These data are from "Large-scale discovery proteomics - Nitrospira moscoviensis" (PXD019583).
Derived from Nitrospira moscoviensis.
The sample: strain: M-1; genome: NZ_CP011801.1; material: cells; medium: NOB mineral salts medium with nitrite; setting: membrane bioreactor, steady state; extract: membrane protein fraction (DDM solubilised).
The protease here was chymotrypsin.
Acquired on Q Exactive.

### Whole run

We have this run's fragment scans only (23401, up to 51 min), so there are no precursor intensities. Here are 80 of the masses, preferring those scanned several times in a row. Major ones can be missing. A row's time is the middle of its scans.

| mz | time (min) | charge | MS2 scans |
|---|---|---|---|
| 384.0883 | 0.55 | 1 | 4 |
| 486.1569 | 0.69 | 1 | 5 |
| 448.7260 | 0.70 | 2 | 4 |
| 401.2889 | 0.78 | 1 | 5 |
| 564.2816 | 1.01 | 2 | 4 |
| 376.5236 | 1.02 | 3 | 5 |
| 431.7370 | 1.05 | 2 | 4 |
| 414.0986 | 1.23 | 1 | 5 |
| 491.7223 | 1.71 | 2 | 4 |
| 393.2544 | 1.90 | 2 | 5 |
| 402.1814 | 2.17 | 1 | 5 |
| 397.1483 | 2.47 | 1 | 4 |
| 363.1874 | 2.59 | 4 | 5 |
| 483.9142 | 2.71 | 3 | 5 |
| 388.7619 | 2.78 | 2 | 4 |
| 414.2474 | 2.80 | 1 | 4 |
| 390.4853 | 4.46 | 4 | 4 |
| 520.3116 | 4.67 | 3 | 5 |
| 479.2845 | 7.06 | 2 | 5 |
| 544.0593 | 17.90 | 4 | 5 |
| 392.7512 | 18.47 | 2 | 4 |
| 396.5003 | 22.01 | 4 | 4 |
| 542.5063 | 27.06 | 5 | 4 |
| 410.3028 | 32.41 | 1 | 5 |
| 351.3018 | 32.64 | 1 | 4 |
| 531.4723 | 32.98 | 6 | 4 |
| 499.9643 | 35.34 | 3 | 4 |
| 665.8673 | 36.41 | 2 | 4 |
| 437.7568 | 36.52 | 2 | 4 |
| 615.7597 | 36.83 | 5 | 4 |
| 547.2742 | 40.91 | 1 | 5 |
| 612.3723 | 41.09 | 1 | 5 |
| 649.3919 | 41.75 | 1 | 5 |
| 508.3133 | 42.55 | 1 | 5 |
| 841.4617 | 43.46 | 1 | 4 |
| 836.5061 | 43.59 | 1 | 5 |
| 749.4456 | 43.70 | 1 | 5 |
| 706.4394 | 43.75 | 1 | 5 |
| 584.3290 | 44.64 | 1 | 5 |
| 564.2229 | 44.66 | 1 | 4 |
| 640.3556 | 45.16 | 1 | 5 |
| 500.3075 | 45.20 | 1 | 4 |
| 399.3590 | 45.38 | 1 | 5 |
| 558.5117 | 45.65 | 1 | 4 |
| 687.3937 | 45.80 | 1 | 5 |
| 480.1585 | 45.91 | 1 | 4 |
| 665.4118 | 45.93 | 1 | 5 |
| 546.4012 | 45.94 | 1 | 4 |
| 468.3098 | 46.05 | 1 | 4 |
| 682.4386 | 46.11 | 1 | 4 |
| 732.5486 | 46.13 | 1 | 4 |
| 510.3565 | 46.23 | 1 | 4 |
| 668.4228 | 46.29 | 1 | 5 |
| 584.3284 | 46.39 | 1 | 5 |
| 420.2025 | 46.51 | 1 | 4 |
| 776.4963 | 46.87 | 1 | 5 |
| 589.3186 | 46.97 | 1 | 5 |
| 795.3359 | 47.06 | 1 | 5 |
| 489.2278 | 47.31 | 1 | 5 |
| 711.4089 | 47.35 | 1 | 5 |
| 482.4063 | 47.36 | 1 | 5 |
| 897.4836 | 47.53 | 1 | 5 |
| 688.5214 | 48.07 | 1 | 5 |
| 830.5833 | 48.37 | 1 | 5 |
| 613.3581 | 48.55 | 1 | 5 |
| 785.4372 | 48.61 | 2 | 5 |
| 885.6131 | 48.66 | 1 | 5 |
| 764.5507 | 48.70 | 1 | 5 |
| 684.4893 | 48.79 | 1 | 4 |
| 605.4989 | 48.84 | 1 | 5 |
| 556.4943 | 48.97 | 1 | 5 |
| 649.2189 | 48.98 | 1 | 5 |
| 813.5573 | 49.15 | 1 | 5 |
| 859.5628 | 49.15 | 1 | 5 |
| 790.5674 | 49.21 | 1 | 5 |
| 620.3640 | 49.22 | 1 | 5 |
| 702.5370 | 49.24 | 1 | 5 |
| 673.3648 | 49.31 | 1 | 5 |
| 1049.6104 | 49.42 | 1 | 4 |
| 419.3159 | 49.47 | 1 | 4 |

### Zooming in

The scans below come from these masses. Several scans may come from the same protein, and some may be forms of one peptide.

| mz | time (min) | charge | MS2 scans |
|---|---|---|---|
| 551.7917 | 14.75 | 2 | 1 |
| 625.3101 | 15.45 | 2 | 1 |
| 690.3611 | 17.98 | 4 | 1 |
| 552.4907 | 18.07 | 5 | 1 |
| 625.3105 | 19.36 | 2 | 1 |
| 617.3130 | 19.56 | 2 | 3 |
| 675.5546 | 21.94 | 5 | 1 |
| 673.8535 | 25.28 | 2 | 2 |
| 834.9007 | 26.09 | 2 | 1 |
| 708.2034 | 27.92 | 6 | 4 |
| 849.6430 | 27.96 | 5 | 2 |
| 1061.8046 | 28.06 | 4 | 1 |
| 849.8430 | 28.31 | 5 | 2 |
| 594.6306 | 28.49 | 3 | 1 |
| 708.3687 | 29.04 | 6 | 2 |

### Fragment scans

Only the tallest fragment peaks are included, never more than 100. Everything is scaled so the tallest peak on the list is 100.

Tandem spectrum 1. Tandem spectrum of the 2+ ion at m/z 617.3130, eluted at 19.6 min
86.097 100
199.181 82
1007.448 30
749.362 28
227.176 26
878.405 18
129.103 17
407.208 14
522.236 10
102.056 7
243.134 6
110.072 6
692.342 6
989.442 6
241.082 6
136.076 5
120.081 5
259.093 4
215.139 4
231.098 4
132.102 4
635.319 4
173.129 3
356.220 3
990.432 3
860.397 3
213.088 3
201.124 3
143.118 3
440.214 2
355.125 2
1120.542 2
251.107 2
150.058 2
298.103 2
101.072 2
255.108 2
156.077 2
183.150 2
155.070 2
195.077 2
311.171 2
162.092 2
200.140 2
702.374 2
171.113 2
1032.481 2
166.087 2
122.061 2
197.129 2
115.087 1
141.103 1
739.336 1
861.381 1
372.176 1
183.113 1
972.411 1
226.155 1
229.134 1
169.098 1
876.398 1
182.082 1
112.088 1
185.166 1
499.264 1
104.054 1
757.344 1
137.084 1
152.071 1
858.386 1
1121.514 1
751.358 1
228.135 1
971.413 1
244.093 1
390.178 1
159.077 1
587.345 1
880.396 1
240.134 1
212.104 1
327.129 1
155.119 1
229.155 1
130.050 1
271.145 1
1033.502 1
Peak assignments: 150.058 -> y1; 251.107 -> y2; 407.208 -> y3; 522.236 -> y4; 635.319 -> y5; 692.342 -> y6; 749.362 -> y7; 878.405 -> y8; 1007.448 -> y9; 1120.542 -> y10; 227.176 -> b2; 356.220 -> b3; 390.178 -> y3-NH3; 860.397 -> y8-H2O; 861.381 -> y8-NH3; 989.442 -> y9-H2O; 199.181 -> a2; 143.118 -> internal GI-CO; 171.113 -> internal GI; 215.139 -> internal IE-CO; 228.135 -> internal GGI; 231.098 -> internal EE-CO; 241.082 -> internal EE-H2O; 243.134 -> internal IE; 244.093 -> internal EGG; 259.093 -> internal EE; 372.176 -> internal IEE; 86.097 -> L/I immonium; 102.056 -> E immonium; 104.054 -> M immonium; 112.088 -> R-NH3 immonium
Interpretation: LIEEGGIDRTM
ID confidence: 99%

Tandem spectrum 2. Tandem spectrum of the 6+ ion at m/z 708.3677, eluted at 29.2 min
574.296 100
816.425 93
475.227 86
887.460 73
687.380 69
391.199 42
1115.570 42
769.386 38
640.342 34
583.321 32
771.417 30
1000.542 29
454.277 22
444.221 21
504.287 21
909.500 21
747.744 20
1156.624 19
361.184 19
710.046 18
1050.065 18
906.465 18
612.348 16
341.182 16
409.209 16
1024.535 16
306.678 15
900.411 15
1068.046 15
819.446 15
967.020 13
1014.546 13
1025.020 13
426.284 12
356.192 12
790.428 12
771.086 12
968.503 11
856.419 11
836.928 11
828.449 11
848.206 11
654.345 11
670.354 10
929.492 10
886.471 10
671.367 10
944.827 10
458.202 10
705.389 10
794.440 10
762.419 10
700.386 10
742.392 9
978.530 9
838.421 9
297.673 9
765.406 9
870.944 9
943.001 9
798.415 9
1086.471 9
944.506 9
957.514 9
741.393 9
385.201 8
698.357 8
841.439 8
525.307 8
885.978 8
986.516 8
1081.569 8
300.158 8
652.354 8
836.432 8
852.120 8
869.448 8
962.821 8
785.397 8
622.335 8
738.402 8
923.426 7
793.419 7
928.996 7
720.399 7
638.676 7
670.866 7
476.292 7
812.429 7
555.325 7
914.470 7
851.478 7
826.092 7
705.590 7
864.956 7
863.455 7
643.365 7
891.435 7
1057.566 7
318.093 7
Peak assignments: 361.184 -> y3; 475.227 -> y4; 574.296 -> y5; 687.380 -> y6; 816.425 -> y7; 887.460 -> y8; 1000.542 -> y9; 1115.570 -> y10; 622.335 -> y11++; 670.866 -> y12++; 444.221 -> b4; 640.342 -> b6; 769.386 -> b7; 385.201 -> b7++; 856.419 -> b8; 1086.471 -> b10; 458.202 -> y4-NH3; 670.354 -> y6-NH3; 798.415 -> y7-H2O; 869.448 -> y8-H2O; 612.348 -> a6; 741.393 -> a7; 300.158 -> internal DLA; 318.093 -> internal SN(+0.98)D; 341.182 -> internal PKD; 454.277 -> internal TRPV; 525.307 -> internal PKDLA; 654.345 -> internal PKDLAE; 671.367 -> y12++ isotope; 742.392 -> a7 isotope
Interpretation: ADTRPVESN(+0.98)DTEAGKSSNRRIEIVLYPKDLAEIVNADR picked at isotope +2
ID confidence: 70%
Other candidates: ADTRPVESNDTEAGKSSN(+0.98)RRIEIVLYPKDLAEIVNADR picked at isotope +2 (prob. 15%)

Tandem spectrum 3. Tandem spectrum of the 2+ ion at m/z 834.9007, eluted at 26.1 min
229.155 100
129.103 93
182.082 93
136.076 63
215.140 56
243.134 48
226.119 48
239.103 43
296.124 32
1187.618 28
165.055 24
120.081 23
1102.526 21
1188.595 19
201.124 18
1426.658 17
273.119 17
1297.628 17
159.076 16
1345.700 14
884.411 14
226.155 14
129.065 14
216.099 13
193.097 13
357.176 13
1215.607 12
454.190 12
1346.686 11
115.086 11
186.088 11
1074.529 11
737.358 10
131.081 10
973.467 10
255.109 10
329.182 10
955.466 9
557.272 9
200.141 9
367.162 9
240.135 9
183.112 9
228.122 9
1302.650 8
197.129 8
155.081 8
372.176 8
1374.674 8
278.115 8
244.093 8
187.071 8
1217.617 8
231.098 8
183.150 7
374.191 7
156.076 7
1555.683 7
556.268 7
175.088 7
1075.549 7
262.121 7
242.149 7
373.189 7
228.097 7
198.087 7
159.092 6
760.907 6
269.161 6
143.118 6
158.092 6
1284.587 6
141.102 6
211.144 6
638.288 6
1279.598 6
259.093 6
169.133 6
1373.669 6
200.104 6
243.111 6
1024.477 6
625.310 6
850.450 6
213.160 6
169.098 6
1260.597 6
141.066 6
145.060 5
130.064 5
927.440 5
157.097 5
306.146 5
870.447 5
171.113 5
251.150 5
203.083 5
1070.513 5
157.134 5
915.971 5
Peak assignments: 182.082 -> y1; 239.103 -> y2; 296.124 -> y3; 367.162 -> y4; 454.190 -> y5; 955.466 -> y9; 1070.513 -> y10; 1297.628 -> y13; 1426.658 -> y14; 1555.683 -> y15; 243.134 -> b2; 372.176 -> b3; 870.447 -> b8; 1102.526 -> b10; 1215.607 -> b11; 1302.650 -> b12; 1373.669 -> b13; 278.115 -> y3-H2O; 1279.598 -> y13-H2O; 215.140 -> a2; 1074.529 -> a10; 1187.618 -> a11; 186.088 -> internal AGG; 198.087 -> internal SAG-H2O; 216.099 -> internal SAG; 244.093 -> internal EGG; 273.119 -> internal SAGG; 329.182 -> internal ISAG; 357.176 -> internal EGGI; 136.076 -> Y immonium; 1374.674 -> b13 isotope
Interpretation: IEEGGIDRTMISAGGY
ID confidence: 99%

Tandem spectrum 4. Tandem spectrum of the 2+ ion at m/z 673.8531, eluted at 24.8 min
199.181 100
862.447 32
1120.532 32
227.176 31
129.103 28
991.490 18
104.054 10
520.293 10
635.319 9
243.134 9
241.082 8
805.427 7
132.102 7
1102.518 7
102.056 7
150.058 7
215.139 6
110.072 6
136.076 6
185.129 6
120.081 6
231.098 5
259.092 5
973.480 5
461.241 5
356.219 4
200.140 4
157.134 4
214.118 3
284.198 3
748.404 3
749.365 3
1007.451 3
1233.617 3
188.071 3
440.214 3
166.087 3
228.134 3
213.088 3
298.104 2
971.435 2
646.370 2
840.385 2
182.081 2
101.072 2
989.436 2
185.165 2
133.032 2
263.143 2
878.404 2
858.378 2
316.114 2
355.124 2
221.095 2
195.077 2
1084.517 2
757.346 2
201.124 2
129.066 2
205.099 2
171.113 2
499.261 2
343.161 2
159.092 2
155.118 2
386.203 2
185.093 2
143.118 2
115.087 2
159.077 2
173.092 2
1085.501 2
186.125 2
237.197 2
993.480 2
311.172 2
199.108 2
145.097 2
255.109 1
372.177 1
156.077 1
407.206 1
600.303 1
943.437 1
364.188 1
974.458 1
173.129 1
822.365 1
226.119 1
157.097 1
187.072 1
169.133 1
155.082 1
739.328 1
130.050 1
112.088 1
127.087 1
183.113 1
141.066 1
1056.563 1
Against scan 1, this peptide measures about 113.08 Da heavier. Recurring here: that scan's b2 and b3. Moved by the same mass: scan 1's y1 to 263.143 (y2 here), y2 to 364.188 (y3 here), y3 to 520.293 (y4 here), y4 to 635.319 (y5 here), y5 to 748.404 (y6 here).
Peak assignments: 132.102 -> y1; 263.143 -> y2; 364.188 -> y3; 520.293 -> y4; 635.319 -> y5; 748.404 -> y6; 805.427 -> y7; 862.447 -> y8; 991.490 -> y9; 1120.532 -> y10; 1233.617 -> y11; 227.176 -> b2; 356.219 -> b3; 973.480 -> y9-H2O; 974.458 -> y9-NH3; 1102.518 -> y10-H2O; 199.181 -> a2; 143.118 -> internal GI-CO; 159.077 -> internal EG-CO; 171.113 -> internal GI; 187.072 -> internal EG; 215.139 -> internal IE-CO; 228.134 -> internal GGI; 231.098 -> internal EE-CO; 241.082 -> internal EE-H2O; 243.134 -> internal IE; 259.092 -> internal EE; 298.104 -> internal EEG-H2O; 316.114 -> internal EEG; 343.161 -> internal GGID; 372.177 -> internal IEE; 102.056 -> E immonium; 104.054 -> M immonium; 112.088 -> R-NH3 immonium
Interpretation: LIEEGGIDRTMI
ID confidence: 99%

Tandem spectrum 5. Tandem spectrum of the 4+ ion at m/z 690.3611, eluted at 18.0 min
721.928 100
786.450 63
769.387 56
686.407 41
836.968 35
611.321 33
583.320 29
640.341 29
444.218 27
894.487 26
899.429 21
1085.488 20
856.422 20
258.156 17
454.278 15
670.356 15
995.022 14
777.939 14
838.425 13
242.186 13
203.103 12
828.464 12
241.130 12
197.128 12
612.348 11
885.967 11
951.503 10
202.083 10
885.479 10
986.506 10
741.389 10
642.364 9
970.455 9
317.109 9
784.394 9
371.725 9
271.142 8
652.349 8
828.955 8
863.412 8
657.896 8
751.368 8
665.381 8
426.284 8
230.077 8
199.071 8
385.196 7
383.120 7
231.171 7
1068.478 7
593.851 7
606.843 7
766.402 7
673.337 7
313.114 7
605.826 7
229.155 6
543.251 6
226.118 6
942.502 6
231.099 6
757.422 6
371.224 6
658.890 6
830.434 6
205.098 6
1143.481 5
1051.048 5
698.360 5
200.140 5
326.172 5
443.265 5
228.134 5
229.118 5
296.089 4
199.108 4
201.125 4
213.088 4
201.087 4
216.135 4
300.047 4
Peak assignments: 231.171 -> y2; 593.851 -> y10++; 657.896 -> y11++; 686.407 -> y12++; 721.928 -> y13++; 786.450 -> y14++; 836.968 -> y15++; 894.487 -> y16++; 951.503 -> y17++; 995.022 -> y18++; 444.218 -> b4; 271.142 -> b5++; 640.341 -> b6; 769.387 -> b7; 385.196 -> b7++; 856.422 -> b8; 970.455 -> b9; 1085.488 -> b10; 543.251 -> b10++; 777.939 -> y14-NH3++; 828.464 -> y15-NH3++; 885.479 -> y16-H2O++; 885.967 -> y16-NH3++; 942.502 -> y17-H2O++; 986.506 -> y18-NH3++; 1051.048 -> y19-NH3++; 751.368 -> b7-H2O; 1068.478 -> b10-NH3; 612.348 -> a6; 741.389 -> a7; 197.128 -> internal PV; 201.087 -> internal EA; 201.125 -> internal VE-CO; 202.083 -> internal SN; 203.103 -> internal TE-CO; 213.088 -> internal TE-H2O; 216.135 -> internal KS; 229.118 -> internal VE; 230.077 -> internal ND; 231.099 -> internal TE; 258.156 -> internal TR; 317.109 -> internal SND; 326.172 -> internal PVE; 454.278 -> internal TRPV
Interpretation: ADTRPVESNDTEAGKSSNRRIEIVL picked at isotope +1
ID confidence: 99%

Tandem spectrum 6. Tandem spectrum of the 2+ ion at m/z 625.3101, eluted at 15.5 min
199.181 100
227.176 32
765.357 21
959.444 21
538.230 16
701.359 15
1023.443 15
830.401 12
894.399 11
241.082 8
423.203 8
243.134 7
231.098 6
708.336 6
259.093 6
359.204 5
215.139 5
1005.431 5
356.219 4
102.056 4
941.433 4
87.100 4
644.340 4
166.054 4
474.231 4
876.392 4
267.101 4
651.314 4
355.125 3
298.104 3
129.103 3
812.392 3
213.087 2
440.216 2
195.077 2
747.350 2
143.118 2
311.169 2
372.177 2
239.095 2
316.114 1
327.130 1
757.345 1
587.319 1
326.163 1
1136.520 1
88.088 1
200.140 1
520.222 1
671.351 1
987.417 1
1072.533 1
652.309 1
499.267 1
Compared with scan 1, the neutral mass is about 15.99 Da heavier. Recurring here: scan 1's b2 and b3. Moved by the same mass: that scan's y1 to 166.054, y2 to 267.101, y3 to 423.203, y4 to 538.230, y5 to 651.314.
Peak assignments: 166.054 -> y1; 267.101 -> y2; 423.203 -> y3; 538.230 -> y4; 651.314 -> y5; 326.163 -> y5++; 708.336 -> y6; 765.357 -> y7; 894.399 -> y8; 1023.443 -> y9; 1136.520 -> y10; 227.176 -> b2; 356.219 -> b3; 359.204 -> y3-CH4SO; 474.231 -> y4-CH4SO; 520.222 -> y4-H2O; 587.319 -> y5-CH4SO; 644.340 -> y6-CH4SO; 701.359 -> y7-CH4SO; 747.350 -> y7-H2O; 830.401 -> y8-CH4SO; 876.392 -> y8-H2O; 959.444 -> y9-CH4SO; 1005.431 -> y9-H2O; 1072.533 -> y10-CH4SO; 199.181 -> a2; 215.139 -> internal IE-CO; 231.098 -> internal EE-CO; 241.082 -> internal EE-H2O; 243.134 -> internal IE; 259.093 -> internal EE; 298.104 -> internal EEG-H2O; 316.114 -> internal EEG; 372.177 -> internal IEE; 102.056 -> E immonium
Interpretation: LIEEGGIDRTM(+15.99)
ID confidence: 99%

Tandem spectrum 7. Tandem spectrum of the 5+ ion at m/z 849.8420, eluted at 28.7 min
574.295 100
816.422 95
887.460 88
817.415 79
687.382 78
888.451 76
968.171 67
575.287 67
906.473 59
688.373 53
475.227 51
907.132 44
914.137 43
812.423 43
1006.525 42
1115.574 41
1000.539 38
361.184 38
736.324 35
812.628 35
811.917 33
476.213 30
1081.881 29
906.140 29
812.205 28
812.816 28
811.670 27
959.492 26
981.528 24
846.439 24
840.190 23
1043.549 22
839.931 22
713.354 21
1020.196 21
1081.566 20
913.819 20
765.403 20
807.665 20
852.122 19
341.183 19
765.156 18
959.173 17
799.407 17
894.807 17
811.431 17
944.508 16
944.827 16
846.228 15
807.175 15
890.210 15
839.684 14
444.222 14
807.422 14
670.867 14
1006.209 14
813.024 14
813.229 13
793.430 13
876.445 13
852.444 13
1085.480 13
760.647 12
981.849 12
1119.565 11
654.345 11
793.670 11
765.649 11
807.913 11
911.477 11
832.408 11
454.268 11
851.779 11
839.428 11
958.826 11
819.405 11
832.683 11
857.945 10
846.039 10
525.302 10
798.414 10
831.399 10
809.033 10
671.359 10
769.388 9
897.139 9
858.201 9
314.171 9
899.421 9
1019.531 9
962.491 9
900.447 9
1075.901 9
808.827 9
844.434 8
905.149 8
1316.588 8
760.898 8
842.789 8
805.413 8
Peak assignments: 361.184 -> y3; 475.227 -> y4; 574.295 -> y5; 687.382 -> y6; 816.422 -> y7; 887.460 -> y8; 1000.539 -> y9; 1115.574 -> y10; 670.867 -> y12++; 444.222 -> b4; 769.388 -> b7; 1085.480 -> b10; 876.445 -> b24+++; 914.137 -> b25+++; 1043.549 -> b28+++; 1081.881 -> b29+++; 798.414 -> y7-H2O; 846.039 -> precursor-NH3^5; 314.171 -> internal LAE; 341.183 -> internal PKD; 454.268 -> internal PKDL; 525.302 -> internal PKDLA; 654.345 -> internal PKDLAE
Interpretation: ADTRPVESNDTEAGKSSN(+0.98)RRIEIVLYPKDLAEIVNADR picked at isotope +2
ID confidence: 60%
Other candidates: ADTRPVESNDTEAGKSSNRRIEIVLYPKDLAEIVNADR picked at isotope +3 (prob. 15%); ADTRPVESN(+0.98)DTEAGKSSNRRIEIVLYPKDLAEIVNADR picked at isotope +2 (prob. 15%)

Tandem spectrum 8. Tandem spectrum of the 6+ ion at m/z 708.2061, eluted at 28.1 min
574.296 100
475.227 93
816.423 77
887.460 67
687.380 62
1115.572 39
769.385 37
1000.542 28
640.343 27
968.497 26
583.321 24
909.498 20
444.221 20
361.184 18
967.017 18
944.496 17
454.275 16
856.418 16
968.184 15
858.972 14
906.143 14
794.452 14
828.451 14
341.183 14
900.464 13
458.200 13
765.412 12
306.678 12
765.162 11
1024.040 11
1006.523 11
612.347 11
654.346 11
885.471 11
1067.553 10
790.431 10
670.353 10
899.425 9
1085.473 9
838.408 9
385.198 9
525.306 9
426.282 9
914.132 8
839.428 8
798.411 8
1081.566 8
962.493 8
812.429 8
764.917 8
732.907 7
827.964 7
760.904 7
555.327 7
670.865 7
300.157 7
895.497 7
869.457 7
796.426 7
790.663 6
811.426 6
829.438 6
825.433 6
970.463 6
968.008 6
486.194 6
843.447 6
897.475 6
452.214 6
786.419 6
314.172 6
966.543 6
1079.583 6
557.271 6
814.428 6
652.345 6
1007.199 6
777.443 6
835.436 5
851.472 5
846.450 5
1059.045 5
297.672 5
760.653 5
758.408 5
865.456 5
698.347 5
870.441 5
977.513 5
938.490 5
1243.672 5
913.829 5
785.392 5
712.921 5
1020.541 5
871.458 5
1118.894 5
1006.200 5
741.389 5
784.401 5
Peak assignments: 361.184 -> y3; 475.227 -> y4; 574.296 -> y5; 687.380 -> y6; 816.423 -> y7; 887.460 -> y8; 1000.542 -> y9; 1115.572 -> y10; 1243.672 -> y11; 670.865 -> y12++; 444.221 -> b4; 640.343 -> b6; 769.385 -> b7; 385.198 -> b7++; 856.418 -> b8; 970.463 -> b9; 458.200 -> y4-NH3; 557.271 -> y5-NH3; 670.353 -> y6-NH3; 798.411 -> y7-H2O; 869.457 -> y8-H2O; 870.441 -> y8-NH3; 838.408 -> b8-H2O; 612.347 -> a6; 741.389 -> a7; 300.157 -> internal DLA; 314.172 -> internal LAE; 341.183 -> internal PKD; 454.275 -> internal TRPV; 525.306 -> internal PKDLA; 654.346 -> internal PKDLAE
Interpretation: ADTRPVESNDTEAGKSSNRRIEIVLYPKDLAEIVNADR picked at isotope +2
ID confidence: 90%

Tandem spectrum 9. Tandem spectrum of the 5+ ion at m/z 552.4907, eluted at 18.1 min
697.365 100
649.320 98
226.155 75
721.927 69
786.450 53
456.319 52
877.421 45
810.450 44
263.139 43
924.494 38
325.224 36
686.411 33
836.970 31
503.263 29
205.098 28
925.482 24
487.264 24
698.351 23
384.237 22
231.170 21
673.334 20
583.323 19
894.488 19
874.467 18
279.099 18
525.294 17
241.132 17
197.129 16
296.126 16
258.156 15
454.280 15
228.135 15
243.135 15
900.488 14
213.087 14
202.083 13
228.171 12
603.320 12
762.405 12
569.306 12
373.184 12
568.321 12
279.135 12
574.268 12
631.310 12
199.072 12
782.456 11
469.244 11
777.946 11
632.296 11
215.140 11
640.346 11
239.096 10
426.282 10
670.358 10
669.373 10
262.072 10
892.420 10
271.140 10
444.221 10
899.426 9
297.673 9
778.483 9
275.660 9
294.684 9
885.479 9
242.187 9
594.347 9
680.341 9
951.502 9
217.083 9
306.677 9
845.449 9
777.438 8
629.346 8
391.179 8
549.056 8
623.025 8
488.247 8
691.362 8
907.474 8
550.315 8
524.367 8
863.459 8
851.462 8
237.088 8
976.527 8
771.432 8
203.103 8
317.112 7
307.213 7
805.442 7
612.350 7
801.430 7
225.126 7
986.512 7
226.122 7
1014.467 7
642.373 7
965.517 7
Peak assignments: 231.170 -> y2; 686.411 -> y12++; 721.927 -> y13++; 786.450 -> y14++; 836.970 -> y15++; 894.488 -> y16++; 951.502 -> y17++; 444.221 -> b4; 271.140 -> b5++; 640.346 -> b6; 777.438 -> y14-H2O++; 777.946 -> y14-NH3++; 885.479 -> y16-H2O++; 986.512 -> y18-NH3++; 612.350 -> a6
Interpretation: ADTRPVESNDTEAGKSSNRRIEIVL picked at isotope +1
ID confidence: 90%

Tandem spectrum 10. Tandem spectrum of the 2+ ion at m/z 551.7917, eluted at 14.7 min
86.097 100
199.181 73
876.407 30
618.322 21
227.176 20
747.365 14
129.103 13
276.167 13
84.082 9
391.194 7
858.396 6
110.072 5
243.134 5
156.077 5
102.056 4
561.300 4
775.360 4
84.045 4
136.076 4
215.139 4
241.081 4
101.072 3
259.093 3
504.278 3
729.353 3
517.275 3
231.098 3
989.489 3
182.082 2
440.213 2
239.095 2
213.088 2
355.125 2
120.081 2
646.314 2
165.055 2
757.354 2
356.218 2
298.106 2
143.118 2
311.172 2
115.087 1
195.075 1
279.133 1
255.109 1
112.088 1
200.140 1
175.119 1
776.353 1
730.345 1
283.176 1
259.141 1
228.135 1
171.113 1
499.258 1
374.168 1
Against scan 1, this peptide measures about 131.04 Da lighter. Recurring here: scan 1's b2 and b3. Moved by the same mass: that scan's y3 to 276.167 (y2 here), y4 to 391.194 (y3 here), y5 to 504.278 (y4 here), y6 to 561.300 (y5 here), y7 to 618.322 (y6 here).
Peak assignments: 276.167 -> y2; 391.194 -> y3; 504.278 -> y4; 561.300 -> y5; 618.322 -> y6; 747.365 -> y7; 876.407 -> y8; 989.489 -> y9; 227.176 -> b2; 356.218 -> b3; 102.056 -> y1-H2O; 259.141 -> y2-NH3; 374.168 -> y3-NH3; 729.353 -> y7-H2O; 858.396 -> y8-H2O; 199.181 -> a2; 143.118 -> internal GI-CO; 171.113 -> internal GI; 215.139 -> internal IE-CO; 228.135 -> internal GGI; 231.098 -> internal EE-CO; 241.081 -> internal EE-H2O; 243.134 -> internal IE; 259.093 -> internal EE; 84.045 -> E-H2O immonium; 86.097 -> L/I immonium; 112.088 -> R-NH3 immonium
Interpretation: LIEEGGIDRT
ID confidence: 99%

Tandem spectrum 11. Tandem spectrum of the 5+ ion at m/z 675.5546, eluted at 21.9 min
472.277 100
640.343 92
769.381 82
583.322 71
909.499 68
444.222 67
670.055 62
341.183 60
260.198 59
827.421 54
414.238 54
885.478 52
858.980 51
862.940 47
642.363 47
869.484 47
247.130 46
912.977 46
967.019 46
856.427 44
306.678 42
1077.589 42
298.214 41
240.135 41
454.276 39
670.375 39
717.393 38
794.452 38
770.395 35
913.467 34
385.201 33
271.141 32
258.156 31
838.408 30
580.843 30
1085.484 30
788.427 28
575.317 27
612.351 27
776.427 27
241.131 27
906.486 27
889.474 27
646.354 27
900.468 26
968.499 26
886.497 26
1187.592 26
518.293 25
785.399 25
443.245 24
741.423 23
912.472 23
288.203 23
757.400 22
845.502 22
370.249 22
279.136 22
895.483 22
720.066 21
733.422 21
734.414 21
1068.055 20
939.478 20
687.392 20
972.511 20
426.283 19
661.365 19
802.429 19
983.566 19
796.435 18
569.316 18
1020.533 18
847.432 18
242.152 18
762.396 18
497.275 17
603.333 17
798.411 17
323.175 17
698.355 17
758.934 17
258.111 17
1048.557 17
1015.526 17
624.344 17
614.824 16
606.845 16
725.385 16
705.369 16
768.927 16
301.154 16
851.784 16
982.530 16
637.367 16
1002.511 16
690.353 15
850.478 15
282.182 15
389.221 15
Peak assignments: 247.130 -> y2; 472.277 -> y4; 444.222 -> b4; 271.141 -> b5++; 640.343 -> b6; 769.381 -> b7; 385.201 -> b7++; 856.427 -> b8; 1085.484 -> b10; 838.408 -> b8-H2O; 612.351 -> a6
Interpretation: ADTRPVESNDTEAGKSSNRRIEIVLYPKDL
ID confidence: 90%

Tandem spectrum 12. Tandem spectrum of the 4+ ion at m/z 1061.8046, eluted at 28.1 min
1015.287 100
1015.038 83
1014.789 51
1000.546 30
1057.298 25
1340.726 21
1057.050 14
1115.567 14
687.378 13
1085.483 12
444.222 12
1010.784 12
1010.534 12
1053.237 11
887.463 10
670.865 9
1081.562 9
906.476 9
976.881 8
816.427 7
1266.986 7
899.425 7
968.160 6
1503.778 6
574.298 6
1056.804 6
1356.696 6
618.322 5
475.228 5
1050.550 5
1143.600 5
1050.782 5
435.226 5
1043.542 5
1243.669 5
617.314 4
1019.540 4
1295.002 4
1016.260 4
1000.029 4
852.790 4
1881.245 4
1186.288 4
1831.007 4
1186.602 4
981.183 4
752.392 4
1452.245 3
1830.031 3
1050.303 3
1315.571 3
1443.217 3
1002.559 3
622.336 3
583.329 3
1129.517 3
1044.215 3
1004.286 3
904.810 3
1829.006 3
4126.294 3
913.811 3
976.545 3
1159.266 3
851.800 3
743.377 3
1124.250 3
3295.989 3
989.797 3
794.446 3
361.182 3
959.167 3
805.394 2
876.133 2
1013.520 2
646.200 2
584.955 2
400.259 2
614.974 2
Peak assignments: 361.182 -> y3; 475.228 -> y4; 574.298 -> y5; 687.378 -> y6; 816.427 -> y7; 887.463 -> y8; 1000.546 -> y9; 1115.567 -> y10; 1243.669 -> y11; 622.336 -> y11++; 1340.726 -> y12; 670.865 -> y12++; 1503.778 -> y13; 752.392 -> y13++; 1829.006 -> y16; 976.545 -> y26+++; 1019.540 -> y27+++; 1053.237 -> y28+++; 1266.986 -> y34+++; 1014.789 -> y36++++; 1043.542 -> y37++++; 444.222 -> b4; 1085.483 -> b10; 1315.571 -> b12; 805.394 -> b22+++; 913.811 -> b25+++; 968.160 -> b26+++; 1081.562 -> b29+++; 1356.696 -> b37+++; 435.226 -> y8-H2O++; 743.377 -> y13-H2O++; 1443.217 -> b26-NH3++; 1056.804 -> precursor-H2O++++; 1057.050 -> precursor-NH3++++; 976.881 -> y26+++ isotope; 1015.038 -> y36++++ isotope; 1015.287 -> y36++++ 2nd isotope; 1057.298 -> precursor-NH3++++ isotope
Interpretation: ADTRPVESNDTEAGKSSNRRIEIVLYPKDLAEIVNADR picked at isotope +2
ID confidence: 85%

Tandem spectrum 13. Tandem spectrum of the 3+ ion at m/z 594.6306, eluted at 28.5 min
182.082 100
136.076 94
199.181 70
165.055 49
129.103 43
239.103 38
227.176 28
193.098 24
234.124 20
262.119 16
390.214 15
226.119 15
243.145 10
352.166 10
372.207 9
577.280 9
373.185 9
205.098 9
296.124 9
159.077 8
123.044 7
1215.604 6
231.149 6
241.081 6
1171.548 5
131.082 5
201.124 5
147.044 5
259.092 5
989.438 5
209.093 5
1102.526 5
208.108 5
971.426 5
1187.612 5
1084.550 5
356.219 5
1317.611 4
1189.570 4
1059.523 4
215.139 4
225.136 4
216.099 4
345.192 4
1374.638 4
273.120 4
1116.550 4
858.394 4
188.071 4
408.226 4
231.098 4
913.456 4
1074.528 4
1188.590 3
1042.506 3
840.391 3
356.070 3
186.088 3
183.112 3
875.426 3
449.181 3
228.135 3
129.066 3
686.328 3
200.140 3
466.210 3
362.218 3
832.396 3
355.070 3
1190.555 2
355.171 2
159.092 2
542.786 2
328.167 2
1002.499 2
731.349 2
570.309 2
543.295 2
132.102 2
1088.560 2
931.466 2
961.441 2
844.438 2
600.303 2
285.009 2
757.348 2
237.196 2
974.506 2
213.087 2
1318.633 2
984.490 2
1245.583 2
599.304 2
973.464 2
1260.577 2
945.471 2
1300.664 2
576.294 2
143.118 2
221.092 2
Compared with scan 3, the neutral mass is about 113.08 Da heavier. Recurring here: scan 3's y1, y2 and y3. Moved by the same mass: scan 3's b2 to 356.219 (b3 here), b10 to 1215.604 (b11 here).
Peak assignments: 182.082 -> y1; 239.103 -> y2; 296.124 -> y3; 227.176 -> b2; 356.219 -> b3; 599.304 -> b6; 542.786 -> b10++; 1215.604 -> b11; 221.092 -> y2-H2O; 199.181 -> a2; 1187.612 -> a11; 129.066 -> internal AG; 131.082 -> internal SA-CO; 159.077 -> internal SA; 183.112 -> internal IS-H2O; 186.088 -> internal AGG; 201.124 -> internal IS; 216.099 -> internal SAG; 228.135 -> internal GGI; 231.098 -> internal EE-CO; 241.081 -> internal EE-H2O; 259.092 -> internal EE; 273.120 -> internal SAGG; 355.171 -> internal DRT-H2O; 373.185 -> internal DRT; 136.076 -> Y immonium
Interpretation: LIEEGGIDRTMISAGGY
ID confidence: 99%

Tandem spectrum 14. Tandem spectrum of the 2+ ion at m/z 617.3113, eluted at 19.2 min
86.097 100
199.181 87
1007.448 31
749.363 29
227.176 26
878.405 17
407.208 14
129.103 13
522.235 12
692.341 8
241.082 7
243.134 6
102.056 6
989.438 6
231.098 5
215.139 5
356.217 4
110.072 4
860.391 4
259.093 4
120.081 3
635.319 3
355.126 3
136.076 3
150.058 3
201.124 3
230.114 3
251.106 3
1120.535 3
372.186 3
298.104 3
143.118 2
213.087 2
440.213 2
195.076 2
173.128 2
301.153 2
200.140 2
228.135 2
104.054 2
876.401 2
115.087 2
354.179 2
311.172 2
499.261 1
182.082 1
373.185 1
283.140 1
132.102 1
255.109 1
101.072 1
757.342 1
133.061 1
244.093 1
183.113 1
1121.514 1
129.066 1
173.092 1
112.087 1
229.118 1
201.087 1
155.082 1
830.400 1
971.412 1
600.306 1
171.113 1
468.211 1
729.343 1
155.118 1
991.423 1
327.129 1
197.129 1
The same precursor as scan 1 and at about the same time. Recurring here: that scan's y3, y4, y5, y6, y7, y8, y9 and y10.
Peak assignments: 150.058 -> y1; 251.106 -> y2; 407.208 -> y3; 522.235 -> y4; 635.319 -> y5; 692.341 -> y6; 749.363 -> y7; 878.405 -> y8; 1007.448 -> y9; 1120.535 -> y10; 227.176 -> b2; 356.217 -> b3; 860.391 -> y8-H2O; 989.438 -> y9-H2O; 199.181 -> a2; 143.118 -> internal GI-CO; 171.113 -> internal GI; 201.124 -> internal ID-CO; 215.139 -> internal IE-CO; 228.135 -> internal GGI; 229.118 -> internal ID; 231.098 -> internal EE-CO; 241.082 -> internal EE-H2O; 243.134 -> internal IE; 244.093 -> internal EGG; 259.093 -> internal EE; 373.185 -> internal DRT; 86.097 -> L/I immonium; 102.056 -> E immonium; 104.054 -> M immonium; 112.087 -> R-NH3 immonium
Interpretation: LIEEGGIDRTM
ID confidence: 99%

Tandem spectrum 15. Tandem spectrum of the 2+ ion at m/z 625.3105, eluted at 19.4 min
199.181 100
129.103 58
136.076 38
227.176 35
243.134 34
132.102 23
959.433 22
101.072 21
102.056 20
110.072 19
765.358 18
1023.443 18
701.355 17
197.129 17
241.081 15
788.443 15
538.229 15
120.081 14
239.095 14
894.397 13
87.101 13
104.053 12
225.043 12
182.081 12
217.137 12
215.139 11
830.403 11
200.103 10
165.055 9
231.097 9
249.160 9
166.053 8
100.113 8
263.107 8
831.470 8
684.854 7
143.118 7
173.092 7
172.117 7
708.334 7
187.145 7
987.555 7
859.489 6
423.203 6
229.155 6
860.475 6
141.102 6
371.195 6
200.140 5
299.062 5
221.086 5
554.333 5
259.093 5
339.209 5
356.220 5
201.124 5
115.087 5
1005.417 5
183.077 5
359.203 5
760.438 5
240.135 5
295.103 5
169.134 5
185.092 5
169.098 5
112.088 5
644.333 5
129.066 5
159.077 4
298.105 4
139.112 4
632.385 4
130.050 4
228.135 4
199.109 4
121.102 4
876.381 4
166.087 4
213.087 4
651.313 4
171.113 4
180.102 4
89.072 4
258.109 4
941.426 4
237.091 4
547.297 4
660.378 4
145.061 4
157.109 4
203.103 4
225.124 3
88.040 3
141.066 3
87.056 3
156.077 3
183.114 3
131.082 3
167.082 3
The same precursor as scan 6, but 4 min later. Recurring here: that scan's y1, y3, y4, y5, y6, y7, y8 and y9.
Peak assignments: 166.053 -> y1; 423.203 -> y3; 538.229 -> y4; 651.313 -> y5; 708.334 -> y6; 765.358 -> y7; 894.397 -> y8; 1023.443 -> y9; 227.176 -> b2; 356.220 -> b3; 203.103 -> y2-CH4SO; 359.203 -> y3-CH4SO; 644.333 -> y6-CH4SO; 701.355 -> y7-CH4SO; 830.403 -> y8-CH4SO; 876.381 -> y8-H2O; 199.181 -> a2; 228.135 -> internal GGI; 88.040 -> D immonium; 102.056 -> E immonium; 104.053 -> M immonium; 112.088 -> R-NH3 immonium
Interpretation: LIEEGGIDRTM(+15.99)
ID confidence: 99%

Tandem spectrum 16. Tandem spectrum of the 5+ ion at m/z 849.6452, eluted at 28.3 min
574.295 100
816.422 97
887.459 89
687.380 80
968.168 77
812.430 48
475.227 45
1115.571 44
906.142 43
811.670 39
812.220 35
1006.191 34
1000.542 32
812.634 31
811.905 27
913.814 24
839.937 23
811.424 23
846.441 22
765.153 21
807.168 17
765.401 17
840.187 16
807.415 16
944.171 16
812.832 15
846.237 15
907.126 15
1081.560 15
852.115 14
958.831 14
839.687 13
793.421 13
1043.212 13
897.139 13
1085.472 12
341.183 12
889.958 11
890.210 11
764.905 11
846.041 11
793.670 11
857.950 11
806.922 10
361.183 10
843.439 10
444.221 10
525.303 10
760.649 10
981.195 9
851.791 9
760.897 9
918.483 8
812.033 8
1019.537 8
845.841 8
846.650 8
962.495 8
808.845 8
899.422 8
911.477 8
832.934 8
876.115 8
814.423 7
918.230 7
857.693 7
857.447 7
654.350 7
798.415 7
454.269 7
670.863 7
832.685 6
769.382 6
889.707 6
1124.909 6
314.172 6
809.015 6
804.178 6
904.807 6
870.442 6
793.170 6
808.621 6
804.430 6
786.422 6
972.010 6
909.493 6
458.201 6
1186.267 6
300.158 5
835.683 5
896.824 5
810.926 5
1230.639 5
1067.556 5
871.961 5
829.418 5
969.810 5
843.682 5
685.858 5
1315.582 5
Peak assignments: 361.183 -> y3; 475.227 -> y4; 574.295 -> y5; 687.380 -> y6; 816.422 -> y7; 887.459 -> y8; 1000.542 -> y9; 1115.571 -> y10; 670.863 -> y12++; 812.033 -> y36^5; 444.221 -> b4; 769.382 -> b7; 1315.582 -> b12; 876.115 -> b24+++; 913.814 -> b25+++; 968.168 -> b26+++; 1043.212 -> b28+++; 1081.560 -> b29+++; 458.201 -> y4-NH3; 798.415 -> y7-H2O; 845.841 -> precursor-NH3^5; 300.158 -> internal DLA; 314.172 -> internal LAE; 341.183 -> internal PKD; 454.269 -> internal PKDL; 525.303 -> internal PKDLA; 654.350 -> internal PKDLAE; 846.041 -> precursor-NH3^5 isotope; 846.237 -> precursor-NH3^5 2nd isotope; 846.441 -> precursor-NH3^5 3rd isotope
Interpretation: ADTRPVESNDTEAGKSSNRRIEIVLYPKDLAEIVNADR picked at isotope +2
ID confidence: 90%

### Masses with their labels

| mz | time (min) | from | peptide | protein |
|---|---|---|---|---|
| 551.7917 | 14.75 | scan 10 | LIEEGGIDRT | OmpA-like domain-containing protein (A0A0K2GD97) |
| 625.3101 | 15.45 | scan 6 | LIEEGGIDRTM(+15.99) | OmpA-like domain-containing protein (A0A0K2GD97) |
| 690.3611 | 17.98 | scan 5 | ADTRPVESNDTEAGKSSNRRIEIVL picked at isotope +1 | OmpA-like domain-containing protein (A0A0K2GD97) |
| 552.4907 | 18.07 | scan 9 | ADTRPVESNDTEAGKSSNRRIEIVL picked at isotope +1 | OmpA-like domain-containing protein (A0A0K2GD97) |
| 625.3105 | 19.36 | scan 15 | LIEEGGIDRTM(+15.99) | OmpA-like domain-containing protein (A0A0K2GD97) |
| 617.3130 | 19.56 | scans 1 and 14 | LIEEGGIDRTM | OmpA-like domain-containing protein (A0A0K2GD97) |
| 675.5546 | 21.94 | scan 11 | ADTRPVESNDTEAGKSSNRRIEIVLYPKDL | OmpA-like domain-containing protein (A0A0K2GD97) |
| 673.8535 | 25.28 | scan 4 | LIEEGGIDRTMI | OmpA-like domain-containing protein (A0A0K2GD97) |
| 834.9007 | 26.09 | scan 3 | IEEGGIDRTMISAGGY | OmpA-like domain-containing protein (A0A0K2GD97) |
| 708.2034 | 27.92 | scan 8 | ADTRPVESNDTEAGKSSNRRIEIVLYPKDLAEIVNADR picked at isotope +2 | OmpA-like domain-containing protein (A0A0K2GD97) |
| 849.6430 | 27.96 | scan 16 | ADTRPVESNDTEAGKSSNRRIEIVLYPKDLAEIVNADR picked at isotope +2 | OmpA-like domain-containing protein (A0A0K2GD97) |
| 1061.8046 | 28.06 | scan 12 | ADTRPVESNDTEAGKSSNRRIEIVLYPKDLAEIVNADR picked at isotope +2 | OmpA-like domain-containing protein (A0A0K2GD97) |
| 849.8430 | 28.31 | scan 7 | ADTRPVESNDTEAGKSSN(+0.98)RRIEIVLYPKDLAEIVNADR picked at isotope +2 (uncertain) | OmpA-like domain-containing protein (A0A0K2GD97) |
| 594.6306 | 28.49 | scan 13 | LIEEGGIDRTMISAGGY | OmpA-like domain-containing protein (A0A0K2GD97) |
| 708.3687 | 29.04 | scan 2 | ADTRPVESN(+0.98)DTEAGKSSNRRIEIVLYPKDLAEIVNADR picked at isotope +2 (uncertain) | OmpA-like domain-containing protein (A0A0K2GD97) |

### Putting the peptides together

- Scans 1, 2, 3, 4, 5, 6, 7, 8, 9, 10, 11, 12, 13, 14, 15 and 16: 8 peptides of OmpA-like domain-containing protein (NITMOv2_2507, A0A0K2GD97). These scans cover residues 459-513 of its 513 residues.